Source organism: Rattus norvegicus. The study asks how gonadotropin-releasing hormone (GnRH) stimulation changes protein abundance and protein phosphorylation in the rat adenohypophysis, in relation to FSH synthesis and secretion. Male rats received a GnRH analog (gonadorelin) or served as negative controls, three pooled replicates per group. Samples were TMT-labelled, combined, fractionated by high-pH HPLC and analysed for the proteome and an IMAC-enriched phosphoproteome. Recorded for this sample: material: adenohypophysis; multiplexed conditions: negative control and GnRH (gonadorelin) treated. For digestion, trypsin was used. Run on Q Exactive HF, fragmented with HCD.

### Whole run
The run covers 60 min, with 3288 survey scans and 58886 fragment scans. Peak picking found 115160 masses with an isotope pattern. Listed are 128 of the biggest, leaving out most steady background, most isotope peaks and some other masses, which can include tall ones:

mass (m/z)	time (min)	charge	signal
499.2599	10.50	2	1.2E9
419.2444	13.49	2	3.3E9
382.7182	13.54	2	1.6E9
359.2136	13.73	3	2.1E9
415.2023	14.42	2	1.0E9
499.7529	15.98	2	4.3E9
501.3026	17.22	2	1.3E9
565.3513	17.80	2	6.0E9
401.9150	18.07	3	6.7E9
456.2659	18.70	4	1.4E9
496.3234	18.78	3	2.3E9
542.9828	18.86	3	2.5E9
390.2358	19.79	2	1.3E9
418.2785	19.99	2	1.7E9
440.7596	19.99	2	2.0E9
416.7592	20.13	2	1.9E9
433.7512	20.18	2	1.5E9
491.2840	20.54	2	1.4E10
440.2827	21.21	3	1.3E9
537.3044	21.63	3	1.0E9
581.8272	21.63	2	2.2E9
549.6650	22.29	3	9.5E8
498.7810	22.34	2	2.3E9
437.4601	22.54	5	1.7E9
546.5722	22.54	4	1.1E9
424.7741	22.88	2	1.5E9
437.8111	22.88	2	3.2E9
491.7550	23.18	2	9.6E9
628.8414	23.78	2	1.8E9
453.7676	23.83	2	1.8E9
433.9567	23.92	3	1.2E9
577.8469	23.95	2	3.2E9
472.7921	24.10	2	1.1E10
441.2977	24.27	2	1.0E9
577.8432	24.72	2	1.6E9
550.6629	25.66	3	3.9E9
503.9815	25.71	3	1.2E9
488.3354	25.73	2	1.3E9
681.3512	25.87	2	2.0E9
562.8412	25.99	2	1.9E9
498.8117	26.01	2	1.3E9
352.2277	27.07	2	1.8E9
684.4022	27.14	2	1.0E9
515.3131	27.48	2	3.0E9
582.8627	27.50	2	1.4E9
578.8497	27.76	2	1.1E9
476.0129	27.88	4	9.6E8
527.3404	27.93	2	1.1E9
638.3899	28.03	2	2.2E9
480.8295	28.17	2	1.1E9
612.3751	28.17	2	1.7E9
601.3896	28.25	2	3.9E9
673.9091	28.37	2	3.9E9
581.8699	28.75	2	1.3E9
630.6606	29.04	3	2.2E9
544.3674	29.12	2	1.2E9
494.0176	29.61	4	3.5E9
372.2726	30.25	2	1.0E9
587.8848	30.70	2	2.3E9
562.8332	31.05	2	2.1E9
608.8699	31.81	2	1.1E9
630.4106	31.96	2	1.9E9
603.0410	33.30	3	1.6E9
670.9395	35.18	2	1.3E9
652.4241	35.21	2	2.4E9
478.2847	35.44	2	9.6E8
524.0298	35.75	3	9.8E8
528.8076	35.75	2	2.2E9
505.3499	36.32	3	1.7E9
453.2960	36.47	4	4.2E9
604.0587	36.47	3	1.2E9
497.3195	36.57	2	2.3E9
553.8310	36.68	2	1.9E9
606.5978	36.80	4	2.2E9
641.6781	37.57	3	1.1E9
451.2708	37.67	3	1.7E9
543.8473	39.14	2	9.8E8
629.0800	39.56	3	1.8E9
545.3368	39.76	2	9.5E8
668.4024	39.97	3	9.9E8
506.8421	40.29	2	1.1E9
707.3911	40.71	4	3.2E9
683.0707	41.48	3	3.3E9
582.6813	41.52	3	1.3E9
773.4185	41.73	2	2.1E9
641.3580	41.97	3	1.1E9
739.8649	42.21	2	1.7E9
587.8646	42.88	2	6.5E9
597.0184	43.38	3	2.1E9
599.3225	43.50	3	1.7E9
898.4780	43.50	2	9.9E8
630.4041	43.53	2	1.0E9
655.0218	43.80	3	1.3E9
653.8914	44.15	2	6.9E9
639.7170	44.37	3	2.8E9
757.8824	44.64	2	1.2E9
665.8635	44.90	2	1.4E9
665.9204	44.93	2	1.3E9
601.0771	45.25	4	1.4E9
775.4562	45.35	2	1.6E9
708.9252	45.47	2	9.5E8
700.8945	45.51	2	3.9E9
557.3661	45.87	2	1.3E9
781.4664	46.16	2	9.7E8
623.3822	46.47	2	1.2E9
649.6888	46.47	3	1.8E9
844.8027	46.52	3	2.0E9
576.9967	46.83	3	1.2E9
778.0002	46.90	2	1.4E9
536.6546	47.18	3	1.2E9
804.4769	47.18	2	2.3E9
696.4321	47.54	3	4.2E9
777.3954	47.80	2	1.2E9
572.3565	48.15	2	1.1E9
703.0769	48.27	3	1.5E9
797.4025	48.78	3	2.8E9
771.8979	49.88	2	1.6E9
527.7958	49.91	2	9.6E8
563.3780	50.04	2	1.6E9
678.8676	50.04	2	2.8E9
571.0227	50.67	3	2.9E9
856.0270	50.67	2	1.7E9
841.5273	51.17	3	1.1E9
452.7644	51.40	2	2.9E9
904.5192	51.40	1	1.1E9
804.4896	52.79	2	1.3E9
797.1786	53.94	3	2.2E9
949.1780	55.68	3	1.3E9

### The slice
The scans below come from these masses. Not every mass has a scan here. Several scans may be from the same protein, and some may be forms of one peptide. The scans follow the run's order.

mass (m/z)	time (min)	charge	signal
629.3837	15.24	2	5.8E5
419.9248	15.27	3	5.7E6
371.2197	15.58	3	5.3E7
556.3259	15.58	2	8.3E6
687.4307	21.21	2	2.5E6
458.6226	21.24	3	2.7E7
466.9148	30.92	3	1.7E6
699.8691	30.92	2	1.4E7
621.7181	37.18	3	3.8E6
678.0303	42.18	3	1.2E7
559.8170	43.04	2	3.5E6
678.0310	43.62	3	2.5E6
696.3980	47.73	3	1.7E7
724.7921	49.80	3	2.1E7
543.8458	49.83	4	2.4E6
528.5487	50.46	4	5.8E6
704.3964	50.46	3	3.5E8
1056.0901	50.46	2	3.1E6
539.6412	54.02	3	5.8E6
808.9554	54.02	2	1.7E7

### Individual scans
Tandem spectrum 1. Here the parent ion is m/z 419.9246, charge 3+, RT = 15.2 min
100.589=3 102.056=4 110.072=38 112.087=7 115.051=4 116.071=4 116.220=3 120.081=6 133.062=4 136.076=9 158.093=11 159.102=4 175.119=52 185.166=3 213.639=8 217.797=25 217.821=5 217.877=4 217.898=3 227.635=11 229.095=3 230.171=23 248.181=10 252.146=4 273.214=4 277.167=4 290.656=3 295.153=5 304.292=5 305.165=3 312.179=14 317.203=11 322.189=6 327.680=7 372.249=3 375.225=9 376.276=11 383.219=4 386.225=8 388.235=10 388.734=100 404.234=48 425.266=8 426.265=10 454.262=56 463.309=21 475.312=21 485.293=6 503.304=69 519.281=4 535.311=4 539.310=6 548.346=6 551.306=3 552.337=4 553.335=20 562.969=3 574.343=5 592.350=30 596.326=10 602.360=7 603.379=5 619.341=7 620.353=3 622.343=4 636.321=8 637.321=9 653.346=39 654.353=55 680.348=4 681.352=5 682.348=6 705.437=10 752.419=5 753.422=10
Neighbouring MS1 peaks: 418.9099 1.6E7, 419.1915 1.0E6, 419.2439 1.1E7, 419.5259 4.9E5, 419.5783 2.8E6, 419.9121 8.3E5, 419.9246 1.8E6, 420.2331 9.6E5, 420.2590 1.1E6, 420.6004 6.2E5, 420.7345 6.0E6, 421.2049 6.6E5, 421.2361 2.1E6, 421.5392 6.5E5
Best hit: (tmt)-SHVIESK(tmt)
Probability correct: 98%
Ions assigned: 454.262 -> b2, 110.072 -> immonium H, 592.350 -> y3, 230.171 -> tag ion, 463.309 -> y2, 553.335 -> b3, 227.635 -> b2^2, 376.276 -> y1, 317.203 -> b1, 426.265 -> a2, 705.437 -> y4, 574.343 -> y3-H2O, 277.167 -> b3^2, 102.056 -> immonium E
Likely also present: (tmt)-SSVVGGNLHR [z=3] - 175.119 -> y1, 312.179 -> y2, 404.234 -> b2, 425.266 -> y3, 503.304 -> b3, 539.310 -> y4, 596.326 -> y5, 653.346 -> y6, 752.419 -> y7

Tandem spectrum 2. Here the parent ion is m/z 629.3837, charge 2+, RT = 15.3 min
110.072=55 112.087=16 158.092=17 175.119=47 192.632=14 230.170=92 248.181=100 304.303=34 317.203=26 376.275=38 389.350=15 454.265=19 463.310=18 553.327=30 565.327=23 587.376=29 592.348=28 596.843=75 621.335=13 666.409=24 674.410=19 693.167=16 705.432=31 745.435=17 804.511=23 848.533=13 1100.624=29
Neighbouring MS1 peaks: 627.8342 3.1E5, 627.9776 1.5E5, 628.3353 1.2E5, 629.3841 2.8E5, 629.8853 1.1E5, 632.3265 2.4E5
Same neutral mass as scan 1, in a different charge state and at about the same time. The peaks in common include that scan's b1, b2, b3, y1, y2, y3 and y4.
Best hit: (tmt)-SHVIESK(tmt)
Probability correct: 99%
Ions assigned: 230.170 -> tag ion, 110.072 -> immonium H, 376.275 -> y1, 705.432 -> y4, 553.327 -> b3, 592.348 -> y3, 317.203 -> b1, 666.409 -> b4, 804.511 -> y5, 454.265 -> b2, 463.310 -> y2

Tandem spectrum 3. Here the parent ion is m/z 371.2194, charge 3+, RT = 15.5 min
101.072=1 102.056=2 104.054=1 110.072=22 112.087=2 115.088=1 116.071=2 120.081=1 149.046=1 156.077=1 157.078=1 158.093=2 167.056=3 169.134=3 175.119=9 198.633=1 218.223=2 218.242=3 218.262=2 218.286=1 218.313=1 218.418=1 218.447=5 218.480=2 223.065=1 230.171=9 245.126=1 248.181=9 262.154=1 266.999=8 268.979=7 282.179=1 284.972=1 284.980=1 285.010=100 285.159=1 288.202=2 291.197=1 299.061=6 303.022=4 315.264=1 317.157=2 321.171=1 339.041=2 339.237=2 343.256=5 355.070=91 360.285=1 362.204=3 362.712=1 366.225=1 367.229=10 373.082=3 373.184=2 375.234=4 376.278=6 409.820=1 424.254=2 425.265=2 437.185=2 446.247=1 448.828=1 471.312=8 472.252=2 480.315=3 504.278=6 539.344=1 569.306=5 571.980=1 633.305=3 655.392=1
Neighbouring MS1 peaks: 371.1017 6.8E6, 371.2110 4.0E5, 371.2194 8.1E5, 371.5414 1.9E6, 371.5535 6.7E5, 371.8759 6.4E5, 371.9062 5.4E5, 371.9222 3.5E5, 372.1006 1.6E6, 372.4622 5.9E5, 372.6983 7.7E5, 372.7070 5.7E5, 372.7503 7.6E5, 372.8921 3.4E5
Best hit: (tmt)-LQHELSR
Probability correct: 99%
Ions assigned: 110.072 -> immonium H, 230.171 -> tag ion, 175.119 -> y1, 471.312 -> b2, 504.278 -> y4, 343.256 -> b1, 375.234 -> y3, 158.093 -> y1-NH3, 112.087 -> immonium R-NH3, 102.056 -> immonium E, 321.171 -> y5^2, 262.154 -> y2, 315.264 -> a1, 245.126 -> y2-NH3, 101.072 -> immonium Q

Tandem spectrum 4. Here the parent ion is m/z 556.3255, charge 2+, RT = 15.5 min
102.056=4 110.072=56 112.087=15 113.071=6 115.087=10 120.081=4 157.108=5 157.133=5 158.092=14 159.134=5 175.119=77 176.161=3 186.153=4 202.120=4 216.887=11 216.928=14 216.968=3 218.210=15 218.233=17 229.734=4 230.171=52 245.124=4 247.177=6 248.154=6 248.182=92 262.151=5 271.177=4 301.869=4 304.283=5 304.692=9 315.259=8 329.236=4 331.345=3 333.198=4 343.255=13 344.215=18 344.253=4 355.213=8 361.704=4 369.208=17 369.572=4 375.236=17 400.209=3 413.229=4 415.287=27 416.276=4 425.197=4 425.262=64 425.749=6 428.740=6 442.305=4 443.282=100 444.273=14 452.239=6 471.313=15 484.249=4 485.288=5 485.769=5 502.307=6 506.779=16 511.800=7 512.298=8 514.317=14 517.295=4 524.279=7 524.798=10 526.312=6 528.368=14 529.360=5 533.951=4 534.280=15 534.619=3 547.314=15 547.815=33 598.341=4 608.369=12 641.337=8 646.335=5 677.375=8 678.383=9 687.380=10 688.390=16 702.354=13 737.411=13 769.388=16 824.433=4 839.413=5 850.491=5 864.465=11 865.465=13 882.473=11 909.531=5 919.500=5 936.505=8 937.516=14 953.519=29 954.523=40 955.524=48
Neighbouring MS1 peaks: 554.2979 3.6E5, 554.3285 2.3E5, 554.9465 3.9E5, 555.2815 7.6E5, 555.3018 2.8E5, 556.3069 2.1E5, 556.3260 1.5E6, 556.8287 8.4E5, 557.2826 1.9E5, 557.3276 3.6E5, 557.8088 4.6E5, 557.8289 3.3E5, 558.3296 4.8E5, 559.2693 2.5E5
Same neutral mass as scan 3, in a different charge state and at about the same time. Shared peaks include that scan's b1, b2, y1, y2 and y3.
Best hit: (tmt)-LQHELSR
Probability correct: 98%
Ions assigned: 175.119 -> y1, 110.072 -> immonium H, 230.171 -> tag ion, 547.815 -> precursor-NH3^2, 369.208 -> b4^2, 375.236 -> y3, 769.388 -> y6, 471.313 -> b2, 112.087 -> immonium R-NH3, 547.314 -> precursor-H2O^2, 937.516 -> b6, 158.092 -> y1-NH3, 343.255 -> b1, 737.411 -> b4, 608.369 -> b3, 315.259 -> a1, 641.337 -> y5, 425.749 -> b5^2, 157.108 -> y1-H2O, 262.151 -> y2, 909.531 -> a6, 850.491 -> b5, 102.056 -> immonium E, 245.124 -> y2-NH3

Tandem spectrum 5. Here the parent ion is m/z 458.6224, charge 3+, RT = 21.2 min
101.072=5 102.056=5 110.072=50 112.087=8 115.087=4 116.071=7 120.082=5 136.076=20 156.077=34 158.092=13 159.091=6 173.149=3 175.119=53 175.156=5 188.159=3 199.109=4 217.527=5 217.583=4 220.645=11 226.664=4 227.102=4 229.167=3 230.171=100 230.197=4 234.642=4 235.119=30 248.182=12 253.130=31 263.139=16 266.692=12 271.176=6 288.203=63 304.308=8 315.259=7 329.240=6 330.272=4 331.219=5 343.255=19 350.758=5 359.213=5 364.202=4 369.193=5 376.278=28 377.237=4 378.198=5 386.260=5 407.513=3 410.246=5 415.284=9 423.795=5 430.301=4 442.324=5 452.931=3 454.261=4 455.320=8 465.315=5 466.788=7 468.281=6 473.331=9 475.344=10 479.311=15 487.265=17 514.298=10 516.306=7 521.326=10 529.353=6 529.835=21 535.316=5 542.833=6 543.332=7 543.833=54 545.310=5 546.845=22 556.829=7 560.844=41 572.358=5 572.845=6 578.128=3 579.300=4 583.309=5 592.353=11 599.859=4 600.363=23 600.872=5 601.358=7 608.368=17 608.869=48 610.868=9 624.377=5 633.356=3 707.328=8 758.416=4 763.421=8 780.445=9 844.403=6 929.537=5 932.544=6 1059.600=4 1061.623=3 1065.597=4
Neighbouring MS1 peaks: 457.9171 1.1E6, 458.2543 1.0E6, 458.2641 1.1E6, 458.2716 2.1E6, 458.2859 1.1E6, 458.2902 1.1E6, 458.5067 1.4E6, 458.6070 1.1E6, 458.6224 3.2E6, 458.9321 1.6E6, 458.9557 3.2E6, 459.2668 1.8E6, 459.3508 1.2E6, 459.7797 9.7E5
Best hit: (tmt)-LK(tmt)EQELR
Probability correct: 95%
Ions assigned: 230.171 -> tag ion, 288.203 -> y2, 543.833 -> b5^2, 175.119 -> y1, 343.255 -> b1, 479.311 -> b4^2, 158.092 -> y1-NH3, 415.284 -> b3^2, 112.087 -> immonium R-NH3, 516.306 -> y6^2, 315.259 -> a1, 271.176 -> y2-NH3, 350.758 -> b2^2, 102.056 -> immonium E, 545.310 -> y4, 101.072 -> immonium Q, 535.316 -> b5-NH3^2

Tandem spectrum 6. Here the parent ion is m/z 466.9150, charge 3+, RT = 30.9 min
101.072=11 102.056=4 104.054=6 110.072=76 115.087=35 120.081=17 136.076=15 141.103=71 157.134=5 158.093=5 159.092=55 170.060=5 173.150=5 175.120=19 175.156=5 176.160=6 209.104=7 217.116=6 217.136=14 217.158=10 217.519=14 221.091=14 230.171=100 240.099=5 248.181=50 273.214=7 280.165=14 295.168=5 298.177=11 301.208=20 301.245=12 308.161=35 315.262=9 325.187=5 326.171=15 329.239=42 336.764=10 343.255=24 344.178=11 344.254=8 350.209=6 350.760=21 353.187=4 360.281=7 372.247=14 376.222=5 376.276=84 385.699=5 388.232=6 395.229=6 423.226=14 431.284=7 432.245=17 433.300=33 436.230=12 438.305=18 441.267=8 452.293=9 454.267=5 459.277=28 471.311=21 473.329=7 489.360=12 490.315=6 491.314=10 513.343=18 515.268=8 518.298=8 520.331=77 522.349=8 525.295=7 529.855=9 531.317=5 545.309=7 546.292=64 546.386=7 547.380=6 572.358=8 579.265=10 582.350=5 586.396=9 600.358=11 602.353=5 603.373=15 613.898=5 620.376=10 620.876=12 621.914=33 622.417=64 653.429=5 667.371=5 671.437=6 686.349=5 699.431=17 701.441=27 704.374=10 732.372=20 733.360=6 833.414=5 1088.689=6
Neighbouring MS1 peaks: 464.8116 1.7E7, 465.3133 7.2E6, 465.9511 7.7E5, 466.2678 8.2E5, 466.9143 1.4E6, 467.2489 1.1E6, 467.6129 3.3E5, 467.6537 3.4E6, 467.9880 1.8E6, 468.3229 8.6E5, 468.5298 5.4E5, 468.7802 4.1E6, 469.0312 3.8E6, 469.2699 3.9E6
Best hit: (tmt)-AMNWM(ox)SGK(tmt)
Probability correct: 99%
Ions assigned: 230.171 -> tag ion, 376.276 -> y1, 520.331 -> y3, 546.292 -> b3, 159.092 -> immonium W, 433.300 -> y2, 732.372 -> b4, 301.208 -> b1, 432.245 -> b2, 704.374 -> a4, 518.298 -> a3, 273.214 -> a1, 104.054 -> immonium M, 667.371 -> y4
Likely also present: (tmt)-AASLLEHHAIQLC(cam)QHVNR [z=5] - 175.120 -> y1, 372.247 -> b2, 388.232 -> y3, 459.277 -> b3, 525.295 -> y4, 572.358 -> b4

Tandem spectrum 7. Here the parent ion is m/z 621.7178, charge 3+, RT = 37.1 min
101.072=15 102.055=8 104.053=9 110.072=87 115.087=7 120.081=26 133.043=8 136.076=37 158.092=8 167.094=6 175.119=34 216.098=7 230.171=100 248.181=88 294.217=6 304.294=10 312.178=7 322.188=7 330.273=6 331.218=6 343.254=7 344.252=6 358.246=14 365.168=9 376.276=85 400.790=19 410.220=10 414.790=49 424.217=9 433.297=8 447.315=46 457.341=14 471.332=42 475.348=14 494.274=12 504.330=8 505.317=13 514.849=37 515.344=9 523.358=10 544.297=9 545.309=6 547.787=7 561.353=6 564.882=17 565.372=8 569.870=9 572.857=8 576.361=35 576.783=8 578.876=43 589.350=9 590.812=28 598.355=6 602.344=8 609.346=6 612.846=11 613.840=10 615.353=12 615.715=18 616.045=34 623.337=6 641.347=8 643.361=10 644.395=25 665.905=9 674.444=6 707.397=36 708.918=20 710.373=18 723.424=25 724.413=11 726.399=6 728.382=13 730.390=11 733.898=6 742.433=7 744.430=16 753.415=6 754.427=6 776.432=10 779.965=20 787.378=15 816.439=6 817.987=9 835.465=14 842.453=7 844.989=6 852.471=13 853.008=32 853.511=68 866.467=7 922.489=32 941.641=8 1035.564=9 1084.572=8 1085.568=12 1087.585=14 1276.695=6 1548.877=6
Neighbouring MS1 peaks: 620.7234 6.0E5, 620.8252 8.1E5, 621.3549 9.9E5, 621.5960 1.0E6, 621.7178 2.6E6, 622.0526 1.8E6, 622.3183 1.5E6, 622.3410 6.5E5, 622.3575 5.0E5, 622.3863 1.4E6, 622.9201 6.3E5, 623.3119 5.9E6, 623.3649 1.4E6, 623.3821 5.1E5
Best hit: (tmt)-K(tmt)QLLSQMEAK(tmt)
Probability correct: 99%
Ions assigned: 230.171 -> tag ion, 376.276 -> y1, 414.790 -> b3^2, 447.315 -> y2, 578.876 -> b6^2, 471.332 -> b4^2, 514.849 -> b5^2, 707.397 -> y4, 576.361 -> y3, 616.045 -> precursor-NH3^3, 922.489 -> y6, 644.395 -> b7^2, 708.918 -> b8^2, 615.715 -> precursor-H2O^3, 744.430 -> b9^2, 101.072 -> immonium Q, 358.246 -> b2^2, 835.465 -> y5, 1035.564 -> y7, 104.053 -> immonium M, 569.870 -> b6-H2O^2, 941.641 -> b4, 102.055 -> immonium E, 1276.695 -> y9, 294.217 -> b1^2

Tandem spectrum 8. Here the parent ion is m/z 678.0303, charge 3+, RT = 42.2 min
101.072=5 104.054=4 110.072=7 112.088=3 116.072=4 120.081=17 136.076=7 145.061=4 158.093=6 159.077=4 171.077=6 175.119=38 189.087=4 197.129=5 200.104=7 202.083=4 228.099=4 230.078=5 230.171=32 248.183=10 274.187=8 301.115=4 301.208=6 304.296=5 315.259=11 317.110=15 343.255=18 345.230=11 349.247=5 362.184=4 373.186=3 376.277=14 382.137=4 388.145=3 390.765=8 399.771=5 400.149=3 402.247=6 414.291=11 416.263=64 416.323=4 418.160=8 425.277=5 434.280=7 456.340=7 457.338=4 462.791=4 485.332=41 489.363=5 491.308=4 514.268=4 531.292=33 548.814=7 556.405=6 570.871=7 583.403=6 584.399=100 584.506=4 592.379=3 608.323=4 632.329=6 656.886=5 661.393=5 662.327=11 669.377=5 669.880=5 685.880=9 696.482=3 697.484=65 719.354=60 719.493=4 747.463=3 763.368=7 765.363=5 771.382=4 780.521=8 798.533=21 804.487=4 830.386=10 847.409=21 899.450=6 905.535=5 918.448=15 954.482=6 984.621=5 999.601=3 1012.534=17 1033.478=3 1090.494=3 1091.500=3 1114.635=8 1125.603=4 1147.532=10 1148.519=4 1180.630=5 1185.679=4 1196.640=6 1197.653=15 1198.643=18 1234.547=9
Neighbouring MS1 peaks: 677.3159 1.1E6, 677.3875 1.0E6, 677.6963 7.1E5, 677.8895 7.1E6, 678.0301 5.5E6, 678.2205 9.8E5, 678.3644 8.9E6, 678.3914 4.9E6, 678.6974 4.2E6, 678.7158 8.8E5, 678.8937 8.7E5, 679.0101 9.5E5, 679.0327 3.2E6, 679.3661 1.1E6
Best hit: (tmt)-AIAVLTSGGDAQGMN(deam)AAVR
Probability correct: 99%
Ions assigned: 584.399 -> b4, 697.484 -> b5, 416.263 -> y4, 719.354 -> y7, 485.332 -> b3, 175.119 -> y1, 531.292 -> y5, 230.171 -> tag ion, 798.533 -> b6, 847.409 -> y8, 918.448 -> y9, 317.110 -> internal SGGD, 345.230 -> y3, 414.291 -> b2, 662.327 -> y6, 830.386 -> y8-NH3, 1147.532 -> y12, 1234.547 -> y13, 1114.635 -> b10, 780.521 -> b6-H2O, 274.187 -> y2, 200.104 -> internal AQ, 301.208 -> b1, 556.405 -> a4, 158.093 -> y1-NH3, 171.077 -> internal TS-H2O, 230.078 -> internal GGD, 101.072 -> immonium Q, 765.363 -> y16-H2O^2, 189.087 -> internal TS, 145.061 -> internal SG, 301.115 -> internal GGDA, 202.083 -> internal SGG, 104.054 -> immonium M, 457.338 -> a3, 514.268 -> y5-NH3, 1185.679 -> b11, 1091.500 -> y11 M+1, 1090.494 -> y11, 112.088 -> immonium R-NH3, 999.601 -> b9, 1033.478 -> y10

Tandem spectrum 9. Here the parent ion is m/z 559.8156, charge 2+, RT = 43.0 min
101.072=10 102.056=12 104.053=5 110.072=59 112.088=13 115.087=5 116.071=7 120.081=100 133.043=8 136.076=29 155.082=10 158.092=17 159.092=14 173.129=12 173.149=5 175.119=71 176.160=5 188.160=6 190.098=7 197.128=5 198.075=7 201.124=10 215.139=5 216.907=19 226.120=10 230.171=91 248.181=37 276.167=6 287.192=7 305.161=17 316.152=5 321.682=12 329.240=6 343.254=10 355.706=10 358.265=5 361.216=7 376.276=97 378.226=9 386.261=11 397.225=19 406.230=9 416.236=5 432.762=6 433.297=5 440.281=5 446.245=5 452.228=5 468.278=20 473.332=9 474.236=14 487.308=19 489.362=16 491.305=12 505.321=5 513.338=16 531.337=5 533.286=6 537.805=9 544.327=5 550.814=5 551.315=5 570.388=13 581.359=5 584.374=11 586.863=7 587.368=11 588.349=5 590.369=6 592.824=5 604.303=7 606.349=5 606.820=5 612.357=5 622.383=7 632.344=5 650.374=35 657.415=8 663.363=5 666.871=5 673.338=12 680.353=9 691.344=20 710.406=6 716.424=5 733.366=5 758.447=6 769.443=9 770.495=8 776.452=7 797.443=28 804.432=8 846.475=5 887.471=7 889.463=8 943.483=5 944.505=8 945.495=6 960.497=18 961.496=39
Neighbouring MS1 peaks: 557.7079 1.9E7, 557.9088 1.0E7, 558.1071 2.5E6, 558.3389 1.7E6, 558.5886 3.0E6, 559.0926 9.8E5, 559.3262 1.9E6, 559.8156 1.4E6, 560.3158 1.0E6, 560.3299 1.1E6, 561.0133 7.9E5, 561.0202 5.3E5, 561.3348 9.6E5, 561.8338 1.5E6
Best hit: (tmt)-GVTYFFR
Probability correct: 98%
Ions assigned: 120.081 -> immonium F, 230.171 -> tag ion, 175.119 -> y1, 650.374 -> b4, 136.076 -> immonium Y, 797.443 -> b5, 487.308 -> b3, 305.161 -> y2-NH3, 158.092 -> y1-NH3, 112.088 -> immonium R-NH3, 386.261 -> b2, 769.443 -> a5, 944.505 -> b6, 287.192 -> b1, 551.315 -> precursor-H2O^2 M+1, 358.265 -> a2, 452.228 -> y3-NH3, 550.814 -> precursor-H2O^2, 733.366 -> y5

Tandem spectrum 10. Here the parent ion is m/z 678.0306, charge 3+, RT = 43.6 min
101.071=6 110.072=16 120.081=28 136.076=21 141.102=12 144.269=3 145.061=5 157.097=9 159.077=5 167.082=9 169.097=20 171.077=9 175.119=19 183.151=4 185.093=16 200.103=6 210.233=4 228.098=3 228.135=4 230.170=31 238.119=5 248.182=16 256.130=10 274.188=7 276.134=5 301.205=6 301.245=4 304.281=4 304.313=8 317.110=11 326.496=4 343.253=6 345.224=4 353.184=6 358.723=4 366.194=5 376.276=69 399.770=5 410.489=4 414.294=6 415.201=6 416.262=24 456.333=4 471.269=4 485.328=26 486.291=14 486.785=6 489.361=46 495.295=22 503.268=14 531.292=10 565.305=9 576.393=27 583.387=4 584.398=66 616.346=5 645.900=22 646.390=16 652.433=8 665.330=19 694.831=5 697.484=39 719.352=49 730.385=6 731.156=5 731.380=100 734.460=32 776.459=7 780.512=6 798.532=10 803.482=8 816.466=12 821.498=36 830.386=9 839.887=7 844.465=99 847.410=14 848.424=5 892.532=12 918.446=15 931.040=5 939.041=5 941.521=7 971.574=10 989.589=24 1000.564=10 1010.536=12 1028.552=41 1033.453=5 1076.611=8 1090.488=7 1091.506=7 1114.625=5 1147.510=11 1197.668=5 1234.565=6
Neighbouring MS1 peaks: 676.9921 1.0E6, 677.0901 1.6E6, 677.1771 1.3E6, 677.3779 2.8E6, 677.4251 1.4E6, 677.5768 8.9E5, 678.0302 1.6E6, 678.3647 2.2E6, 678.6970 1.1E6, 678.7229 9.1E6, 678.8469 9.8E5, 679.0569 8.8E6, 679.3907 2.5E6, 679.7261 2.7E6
The same precursor as scan 8. Recurring here: that scan's y4, y5, y7, y8, y9, y11, y12 and y13.
Best hit: (tmt)-AIAVLTSGGDAQGMN(deam)AAVR
Probability correct: 99%
Ions assigned: 584.398 -> b4, 719.352 -> y7, 697.484 -> b5, 230.170 -> tag ion, 485.328 -> b3, 416.262 -> y4, 175.119 -> y1, 918.446 -> y9, 847.410 -> y8, 1147.510 -> y12, 317.110 -> internal SGGD, 531.292 -> y5, 798.532 -> b6, 830.386 -> y8-NH3, 274.188 -> y2, 1090.488 -> y11, 1234.565 -> y13, 301.205 -> b1, 780.512 -> b6-H2O, 414.294 -> b2, 101.071 -> immonium Q, 1114.625 -> b10, 345.224 -> y3

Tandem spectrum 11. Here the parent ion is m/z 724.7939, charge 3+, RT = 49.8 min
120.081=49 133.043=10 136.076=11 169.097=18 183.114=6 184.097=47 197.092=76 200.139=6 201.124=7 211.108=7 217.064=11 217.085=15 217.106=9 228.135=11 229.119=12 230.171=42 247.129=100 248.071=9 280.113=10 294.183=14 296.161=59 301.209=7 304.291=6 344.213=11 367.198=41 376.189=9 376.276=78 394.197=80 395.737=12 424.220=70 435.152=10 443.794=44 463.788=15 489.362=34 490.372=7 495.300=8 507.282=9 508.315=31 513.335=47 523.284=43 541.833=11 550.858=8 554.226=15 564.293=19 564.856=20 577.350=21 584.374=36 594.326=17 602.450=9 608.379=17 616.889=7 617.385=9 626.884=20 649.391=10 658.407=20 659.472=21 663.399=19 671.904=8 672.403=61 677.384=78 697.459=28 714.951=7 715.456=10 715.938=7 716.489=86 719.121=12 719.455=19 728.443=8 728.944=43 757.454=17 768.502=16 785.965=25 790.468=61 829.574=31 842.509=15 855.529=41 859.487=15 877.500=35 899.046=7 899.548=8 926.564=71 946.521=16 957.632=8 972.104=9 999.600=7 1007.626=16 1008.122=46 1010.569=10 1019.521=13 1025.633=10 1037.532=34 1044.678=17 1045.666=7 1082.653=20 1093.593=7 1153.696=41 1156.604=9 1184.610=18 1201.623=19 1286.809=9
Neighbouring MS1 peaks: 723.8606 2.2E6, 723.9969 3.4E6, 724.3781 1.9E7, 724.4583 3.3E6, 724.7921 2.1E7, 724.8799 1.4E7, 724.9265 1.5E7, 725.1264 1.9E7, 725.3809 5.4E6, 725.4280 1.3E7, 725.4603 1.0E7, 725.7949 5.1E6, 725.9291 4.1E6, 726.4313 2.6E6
Best hit: (tmt)-ALK(tmt)DEISQLGGLLK(tmt)
Probability correct: 99%
Ions assigned: 716.489 -> y5, 376.276 -> y1, 672.403 -> b8^2, 443.794 -> b4^2, 728.944 -> b9^2, 230.171 -> tag ion, 489.362 -> y2, 829.574 -> y6, 508.315 -> b5^2, 785.965 -> b11^2, 659.472 -> y4, 564.856 -> b6^2, 719.455 -> precursor-NH3^3 M+1, 663.399 -> b8-H2O^2, 757.454 -> b10^2, 608.379 -> b7^2, 842.509 -> b12^2, 719.121 -> precursor-NH3^3, 228.135 -> internal LGG, 602.450 -> y3, 899.548 -> b13^2 M+1, 957.632 -> y7, 301.209 -> b1, 899.046 -> b13^2

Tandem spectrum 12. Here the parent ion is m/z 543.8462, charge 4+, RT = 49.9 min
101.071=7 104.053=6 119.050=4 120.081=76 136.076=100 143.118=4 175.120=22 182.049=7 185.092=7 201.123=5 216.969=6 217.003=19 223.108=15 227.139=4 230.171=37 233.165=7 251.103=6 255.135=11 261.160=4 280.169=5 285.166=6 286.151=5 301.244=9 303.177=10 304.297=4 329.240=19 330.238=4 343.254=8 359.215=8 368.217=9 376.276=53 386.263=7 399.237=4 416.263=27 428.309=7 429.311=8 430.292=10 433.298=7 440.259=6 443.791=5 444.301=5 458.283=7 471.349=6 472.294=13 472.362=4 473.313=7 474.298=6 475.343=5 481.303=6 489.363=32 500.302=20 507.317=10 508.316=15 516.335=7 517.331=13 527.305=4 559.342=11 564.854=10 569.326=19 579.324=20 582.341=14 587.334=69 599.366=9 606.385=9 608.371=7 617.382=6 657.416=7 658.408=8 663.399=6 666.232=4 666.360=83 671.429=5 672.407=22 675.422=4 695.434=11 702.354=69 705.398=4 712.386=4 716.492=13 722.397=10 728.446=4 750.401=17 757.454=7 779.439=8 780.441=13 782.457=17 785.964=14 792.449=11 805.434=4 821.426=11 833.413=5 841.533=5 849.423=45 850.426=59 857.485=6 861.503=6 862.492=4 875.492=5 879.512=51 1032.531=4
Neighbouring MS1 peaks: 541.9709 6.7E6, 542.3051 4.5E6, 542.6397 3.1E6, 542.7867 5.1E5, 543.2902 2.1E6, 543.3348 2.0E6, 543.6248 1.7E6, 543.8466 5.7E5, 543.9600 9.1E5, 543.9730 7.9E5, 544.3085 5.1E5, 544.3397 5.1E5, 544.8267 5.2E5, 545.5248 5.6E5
The same neutral mass as scan 11, in a different charge state and at about the same time. Recurring here: that scan's b6^2, b7^2, b8^2, b10^2, b11^2, y1, y2 and y5.
Best hit: (tmt)-ALK(tmt)DEISQLGGLLK(tmt)
Probability correct: 90%
Ions assigned: 376.276 -> y1, 230.171 -> tag ion, 489.363 -> y2, 672.407 -> b8^2, 508.316 -> b5^2, 785.964 -> b11^2, 716.492 -> y5, 564.854 -> b6^2, 599.366 -> b7-H2O^2, 608.371 -> b7^2, 757.454 -> b10^2, 101.071 -> immonium Q, 663.399 -> b8-H2O^2, 471.349 -> y2-H2O, 443.791 -> b4^2, 330.238 -> y4^2

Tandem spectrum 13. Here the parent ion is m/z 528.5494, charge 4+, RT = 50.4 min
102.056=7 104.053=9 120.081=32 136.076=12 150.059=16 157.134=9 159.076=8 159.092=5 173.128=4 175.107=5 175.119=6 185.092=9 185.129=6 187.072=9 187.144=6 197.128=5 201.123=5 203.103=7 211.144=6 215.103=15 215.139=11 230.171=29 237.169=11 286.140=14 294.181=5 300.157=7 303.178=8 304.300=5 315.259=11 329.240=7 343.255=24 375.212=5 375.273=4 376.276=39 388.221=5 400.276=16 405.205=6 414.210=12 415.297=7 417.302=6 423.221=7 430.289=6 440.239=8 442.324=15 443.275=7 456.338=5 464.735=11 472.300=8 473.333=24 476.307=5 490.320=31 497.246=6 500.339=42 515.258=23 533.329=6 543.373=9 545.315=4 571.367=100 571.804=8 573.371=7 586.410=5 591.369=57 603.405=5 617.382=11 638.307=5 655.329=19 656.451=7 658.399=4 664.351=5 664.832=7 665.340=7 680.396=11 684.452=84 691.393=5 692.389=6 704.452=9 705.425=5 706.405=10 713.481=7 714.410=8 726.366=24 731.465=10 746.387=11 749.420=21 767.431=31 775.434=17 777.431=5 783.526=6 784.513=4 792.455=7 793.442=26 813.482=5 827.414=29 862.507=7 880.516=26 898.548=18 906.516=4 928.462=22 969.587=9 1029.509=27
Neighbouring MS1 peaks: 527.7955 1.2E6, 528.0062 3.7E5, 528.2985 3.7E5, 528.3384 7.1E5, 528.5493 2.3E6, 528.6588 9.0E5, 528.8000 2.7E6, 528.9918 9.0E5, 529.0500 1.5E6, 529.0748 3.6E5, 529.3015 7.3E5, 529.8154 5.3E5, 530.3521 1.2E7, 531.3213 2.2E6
Best hit: (tmt)-IVEIVDAITTTAQSHQR
Probability correct: 99%
Ions assigned: 571.367 -> b3, 684.452 -> b4, 230.171 -> tag ion, 827.414 -> y7, 1029.509 -> y9, 343.255 -> b1, 726.366 -> y6, 515.258 -> y9^2, 928.462 -> y8, 655.329 -> y5, 898.548 -> b6, 442.324 -> b2, 286.140 -> internal VDA, 414.210 -> y7^2, 315.259 -> a1, 464.735 -> y8^2, 969.587 -> b7, 543.373 -> a3, 303.178 -> y2, 440.239 -> y3, 571.804 -> y10^2, 300.157 -> internal DAI, 664.832 -> y12^2, 102.056 -> immonium E, 175.119 -> y1, 783.526 -> b5, 405.205 -> y7-H2O^2, 638.307 -> y5-NH3
Likely also present: (tmt)-VFGFSLITNK(tmt) [z=3] - 376.276 -> y1, 476.307 -> b2, 490.320 -> y2, 533.329 -> b3, 591.369 -> y3, 680.396 -> b4, 704.452 -> y4, 767.431 -> b5, 880.516 -> b6

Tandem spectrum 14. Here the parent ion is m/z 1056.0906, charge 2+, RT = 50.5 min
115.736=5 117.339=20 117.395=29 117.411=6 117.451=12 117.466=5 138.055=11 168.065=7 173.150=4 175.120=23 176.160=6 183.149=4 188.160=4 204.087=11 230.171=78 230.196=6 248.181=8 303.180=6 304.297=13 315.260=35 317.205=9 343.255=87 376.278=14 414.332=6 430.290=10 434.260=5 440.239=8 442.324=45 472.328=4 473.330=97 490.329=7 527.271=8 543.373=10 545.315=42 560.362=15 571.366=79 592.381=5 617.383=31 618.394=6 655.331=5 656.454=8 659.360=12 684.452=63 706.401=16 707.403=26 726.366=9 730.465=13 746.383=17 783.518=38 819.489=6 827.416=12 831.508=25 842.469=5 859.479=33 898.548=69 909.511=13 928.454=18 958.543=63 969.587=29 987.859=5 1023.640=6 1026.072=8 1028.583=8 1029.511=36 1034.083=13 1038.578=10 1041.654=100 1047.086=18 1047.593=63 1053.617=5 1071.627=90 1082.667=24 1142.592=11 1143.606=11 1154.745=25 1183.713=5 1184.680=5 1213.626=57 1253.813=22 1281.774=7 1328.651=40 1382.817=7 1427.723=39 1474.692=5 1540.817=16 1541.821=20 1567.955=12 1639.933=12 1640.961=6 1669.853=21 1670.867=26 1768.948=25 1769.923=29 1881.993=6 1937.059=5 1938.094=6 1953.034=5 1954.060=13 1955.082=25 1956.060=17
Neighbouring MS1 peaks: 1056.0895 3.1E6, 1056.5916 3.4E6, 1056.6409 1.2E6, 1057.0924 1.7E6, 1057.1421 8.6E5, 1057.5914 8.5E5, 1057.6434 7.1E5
The same neutral mass as scan 13, in a different charge state and at about the same time. Shared peaks include that scan's y1, y2, y3, y5, y6, y7, y8 and y9.
Best hit: (tmt)-IVEIVDAITTTAQSHQR
Probability correct: 99%
Ions assigned: 343.255 -> b1, 571.366 -> b3, 230.171 -> tag ion, 898.548 -> b6, 684.452 -> b4, 1213.626 -> y11, 442.324 -> b2, 1328.651 -> y12, 1427.723 -> y13, 783.518 -> b5, 1029.511 -> y9, 315.260 -> a1, 969.587 -> b7, 1670.867 -> y15 M+1, 1768.948 -> y16, 1082.667 -> b8, 175.120 -> y1, 1669.853 -> y15, 1541.821 -> y14 M+1, 1047.086 -> precursor-H2O^2, 928.454 -> y8, 1540.817 -> y14, 827.416 -> y7, 1142.592 -> y10, 543.373 -> a3, 726.366 -> y6, 527.271 -> y4, 440.239 -> y3, 656.454 -> a4, 303.180 -> y2, 414.332 -> a2, 655.331 -> y5, 1937.059 -> b16, 1183.713 -> b9

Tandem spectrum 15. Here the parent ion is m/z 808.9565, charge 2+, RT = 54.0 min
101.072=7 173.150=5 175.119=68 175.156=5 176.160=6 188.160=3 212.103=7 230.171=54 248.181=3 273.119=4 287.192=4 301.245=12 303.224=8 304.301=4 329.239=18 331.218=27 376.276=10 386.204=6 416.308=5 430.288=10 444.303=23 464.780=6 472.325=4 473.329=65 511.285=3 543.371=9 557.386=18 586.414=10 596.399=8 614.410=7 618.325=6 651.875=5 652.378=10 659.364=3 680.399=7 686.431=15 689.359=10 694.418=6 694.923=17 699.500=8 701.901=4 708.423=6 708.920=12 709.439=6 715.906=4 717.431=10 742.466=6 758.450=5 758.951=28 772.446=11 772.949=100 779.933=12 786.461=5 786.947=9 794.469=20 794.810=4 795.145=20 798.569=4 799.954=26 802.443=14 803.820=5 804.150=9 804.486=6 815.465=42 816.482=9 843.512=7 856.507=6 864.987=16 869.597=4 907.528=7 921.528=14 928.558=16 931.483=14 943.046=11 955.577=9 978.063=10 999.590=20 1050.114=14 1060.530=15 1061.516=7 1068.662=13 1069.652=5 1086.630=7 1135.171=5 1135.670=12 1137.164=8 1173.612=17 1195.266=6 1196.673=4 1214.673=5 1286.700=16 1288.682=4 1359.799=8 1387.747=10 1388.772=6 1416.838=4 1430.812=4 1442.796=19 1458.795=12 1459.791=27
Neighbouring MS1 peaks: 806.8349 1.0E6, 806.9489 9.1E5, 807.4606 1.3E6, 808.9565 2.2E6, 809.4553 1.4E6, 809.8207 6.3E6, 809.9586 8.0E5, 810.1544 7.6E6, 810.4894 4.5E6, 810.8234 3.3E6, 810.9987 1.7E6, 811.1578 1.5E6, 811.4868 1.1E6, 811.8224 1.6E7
Best hit: (tmt)-TLLEELASQLDR
Probability correct: 99%
Ions assigned: 175.119 -> y1, 230.171 -> tag ion, 815.465 -> b5, 331.218 -> b1, 799.954 -> precursor-H2O^2, 444.303 -> b2, 999.590 -> b7, 1442.796 -> b11, 557.386 -> b3, 1173.612 -> y10, 928.558 -> b6, 1286.700 -> y11, 686.431 -> b4, 1060.530 -> y9, 802.443 -> y7, 931.483 -> y8, 689.359 -> y6, 303.224 -> a1, 101.072 -> immonium Q, 1086.630 -> b8, 386.204 -> y3-NH3, 618.325 -> y5, 416.308 -> a2, 1214.673 -> b9, 273.119 -> y2-NH3, 1196.673 -> b9-H2O

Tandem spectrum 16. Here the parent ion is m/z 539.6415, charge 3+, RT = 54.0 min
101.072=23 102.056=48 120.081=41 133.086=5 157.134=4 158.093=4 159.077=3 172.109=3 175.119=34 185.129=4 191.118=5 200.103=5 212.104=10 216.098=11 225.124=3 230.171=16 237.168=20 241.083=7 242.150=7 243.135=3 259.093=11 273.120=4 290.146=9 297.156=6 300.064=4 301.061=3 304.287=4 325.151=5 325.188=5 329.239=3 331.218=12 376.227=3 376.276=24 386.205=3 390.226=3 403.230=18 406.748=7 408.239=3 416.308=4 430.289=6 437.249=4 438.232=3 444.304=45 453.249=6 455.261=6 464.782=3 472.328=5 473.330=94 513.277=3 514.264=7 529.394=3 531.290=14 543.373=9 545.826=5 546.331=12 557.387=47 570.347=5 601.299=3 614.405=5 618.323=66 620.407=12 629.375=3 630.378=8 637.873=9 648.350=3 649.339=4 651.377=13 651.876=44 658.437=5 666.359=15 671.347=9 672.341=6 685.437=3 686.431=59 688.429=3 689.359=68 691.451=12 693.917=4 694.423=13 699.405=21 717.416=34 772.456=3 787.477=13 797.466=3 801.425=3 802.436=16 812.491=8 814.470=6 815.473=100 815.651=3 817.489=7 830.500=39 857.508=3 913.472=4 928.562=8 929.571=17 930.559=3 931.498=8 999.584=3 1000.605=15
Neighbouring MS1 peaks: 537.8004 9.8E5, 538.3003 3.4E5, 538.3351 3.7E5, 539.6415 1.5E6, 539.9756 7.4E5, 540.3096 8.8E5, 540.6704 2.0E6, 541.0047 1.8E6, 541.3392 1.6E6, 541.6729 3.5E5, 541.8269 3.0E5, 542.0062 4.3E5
The same neutral mass as scan 15, at another charge and at about the same time. The peaks in common include scan 15's b3, b4, b5, b6, y1, y5, y6 and y7.
Best hit: (tmt)-TLLEELASQLDR
Probability correct: 99%
Ions assigned: 815.473 -> b5, 689.359 -> y6, 618.323 -> y5, 686.431 -> b4, 102.056 -> immonium E, 557.387 -> b3, 444.304 -> b2, 175.119 -> y1, 101.072 -> immonium Q, 403.230 -> y3, 230.171 -> tag ion, 802.436 -> y7, 531.290 -> y4, 787.477 -> a5, 331.218 -> b1, 259.093 -> internal EE, 216.098 -> internal SQ, 290.146 -> y2, 671.347 -> y6-H2O, 928.562 -> b6, 514.264 -> y4-NH3, 242.150 -> internal QL, 241.083 -> internal EE-H2O, 658.437 -> a4, 273.120 -> y2-NH3, 158.093 -> y1-NH3, 157.134 -> internal LA-CO, 913.472 -> y8-H2O, 185.129 -> internal LA, 416.308 -> a2, 386.205 -> y3-NH3, 243.135 -> internal LE, 797.466 -> b5-H2O, 513.277 -> y4-H2O, 601.299 -> y5-NH3, 529.394 -> a3, 225.124 -> internal LE-H2O, 159.077 -> internal AS

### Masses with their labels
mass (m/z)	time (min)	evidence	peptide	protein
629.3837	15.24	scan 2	(tmt)-SHVIESK(tmt)	Golga4
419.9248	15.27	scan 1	(tmt)-SHVIESK(tmt)	Golga4
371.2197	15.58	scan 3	(tmt)-LQHELSR	Golga4
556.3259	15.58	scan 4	(tmt)-LQHELSR	Golga4
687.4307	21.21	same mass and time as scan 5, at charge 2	(tmt)-LK(tmt)EQELR	Golga4
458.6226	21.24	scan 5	(tmt)-LK(tmt)EQELR	Golga4
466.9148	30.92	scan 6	(tmt)-AMNWM(ox)SGK(tmt)	Pfkm
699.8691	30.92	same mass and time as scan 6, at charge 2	(tmt)-AMNWM(ox)SGK(tmt)	Pfkm
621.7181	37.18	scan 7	(tmt)-K(tmt)QLLSQMEAK(tmt)	Golga4
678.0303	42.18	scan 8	(tmt)-AIAVLTSGGDAQGMN(deam)AAVR	Pfkm
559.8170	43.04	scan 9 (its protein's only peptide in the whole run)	(tmt)-GVTYFFR	Sdk1 (rests on one peptide)
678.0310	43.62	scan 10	(tmt)-AIAVLTSGGDAQGMN(deam)AAVR	Pfkm
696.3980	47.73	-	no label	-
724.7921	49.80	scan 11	(tmt)-ALK(tmt)DEISQLGGLLK(tmt)	Golga4
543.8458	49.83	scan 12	(tmt)-ALK(tmt)DEISQLGGLLK(tmt)	Golga4
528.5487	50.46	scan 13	(tmt)-IVEIVDAITTTAQSHQR	Pfkm
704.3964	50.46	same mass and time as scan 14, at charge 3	(tmt)-IVEIVDAITTTAQSHQR	Pfkm
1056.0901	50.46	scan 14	(tmt)-IVEIVDAITTTAQSHQR	Pfkm
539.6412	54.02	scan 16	(tmt)-TLLEELASQLDR	Golga4
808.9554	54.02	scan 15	(tmt)-TLLEELASQLDR	Golga4

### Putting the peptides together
- Scans 1, 2, 3, 4, 5, 7, 11, 12, 15 and 16: 6 peptides of Golgin subfamily A member 4 (Golga4, Q5U4E6). These scans cover residues 502-508, 799-812, 1249-1260, 1686-1695, 1942-1948 and 2155-2161 of its 2259 residues.
- Scans 6, 8, 10, 13 and 14: 3 peptides of ATP-dependent 6-phosphofructokinase (Pfkm, A0A0G2KBC7). These scans cover residues 88-106, 256-272 and 754-761 of its 851 residues.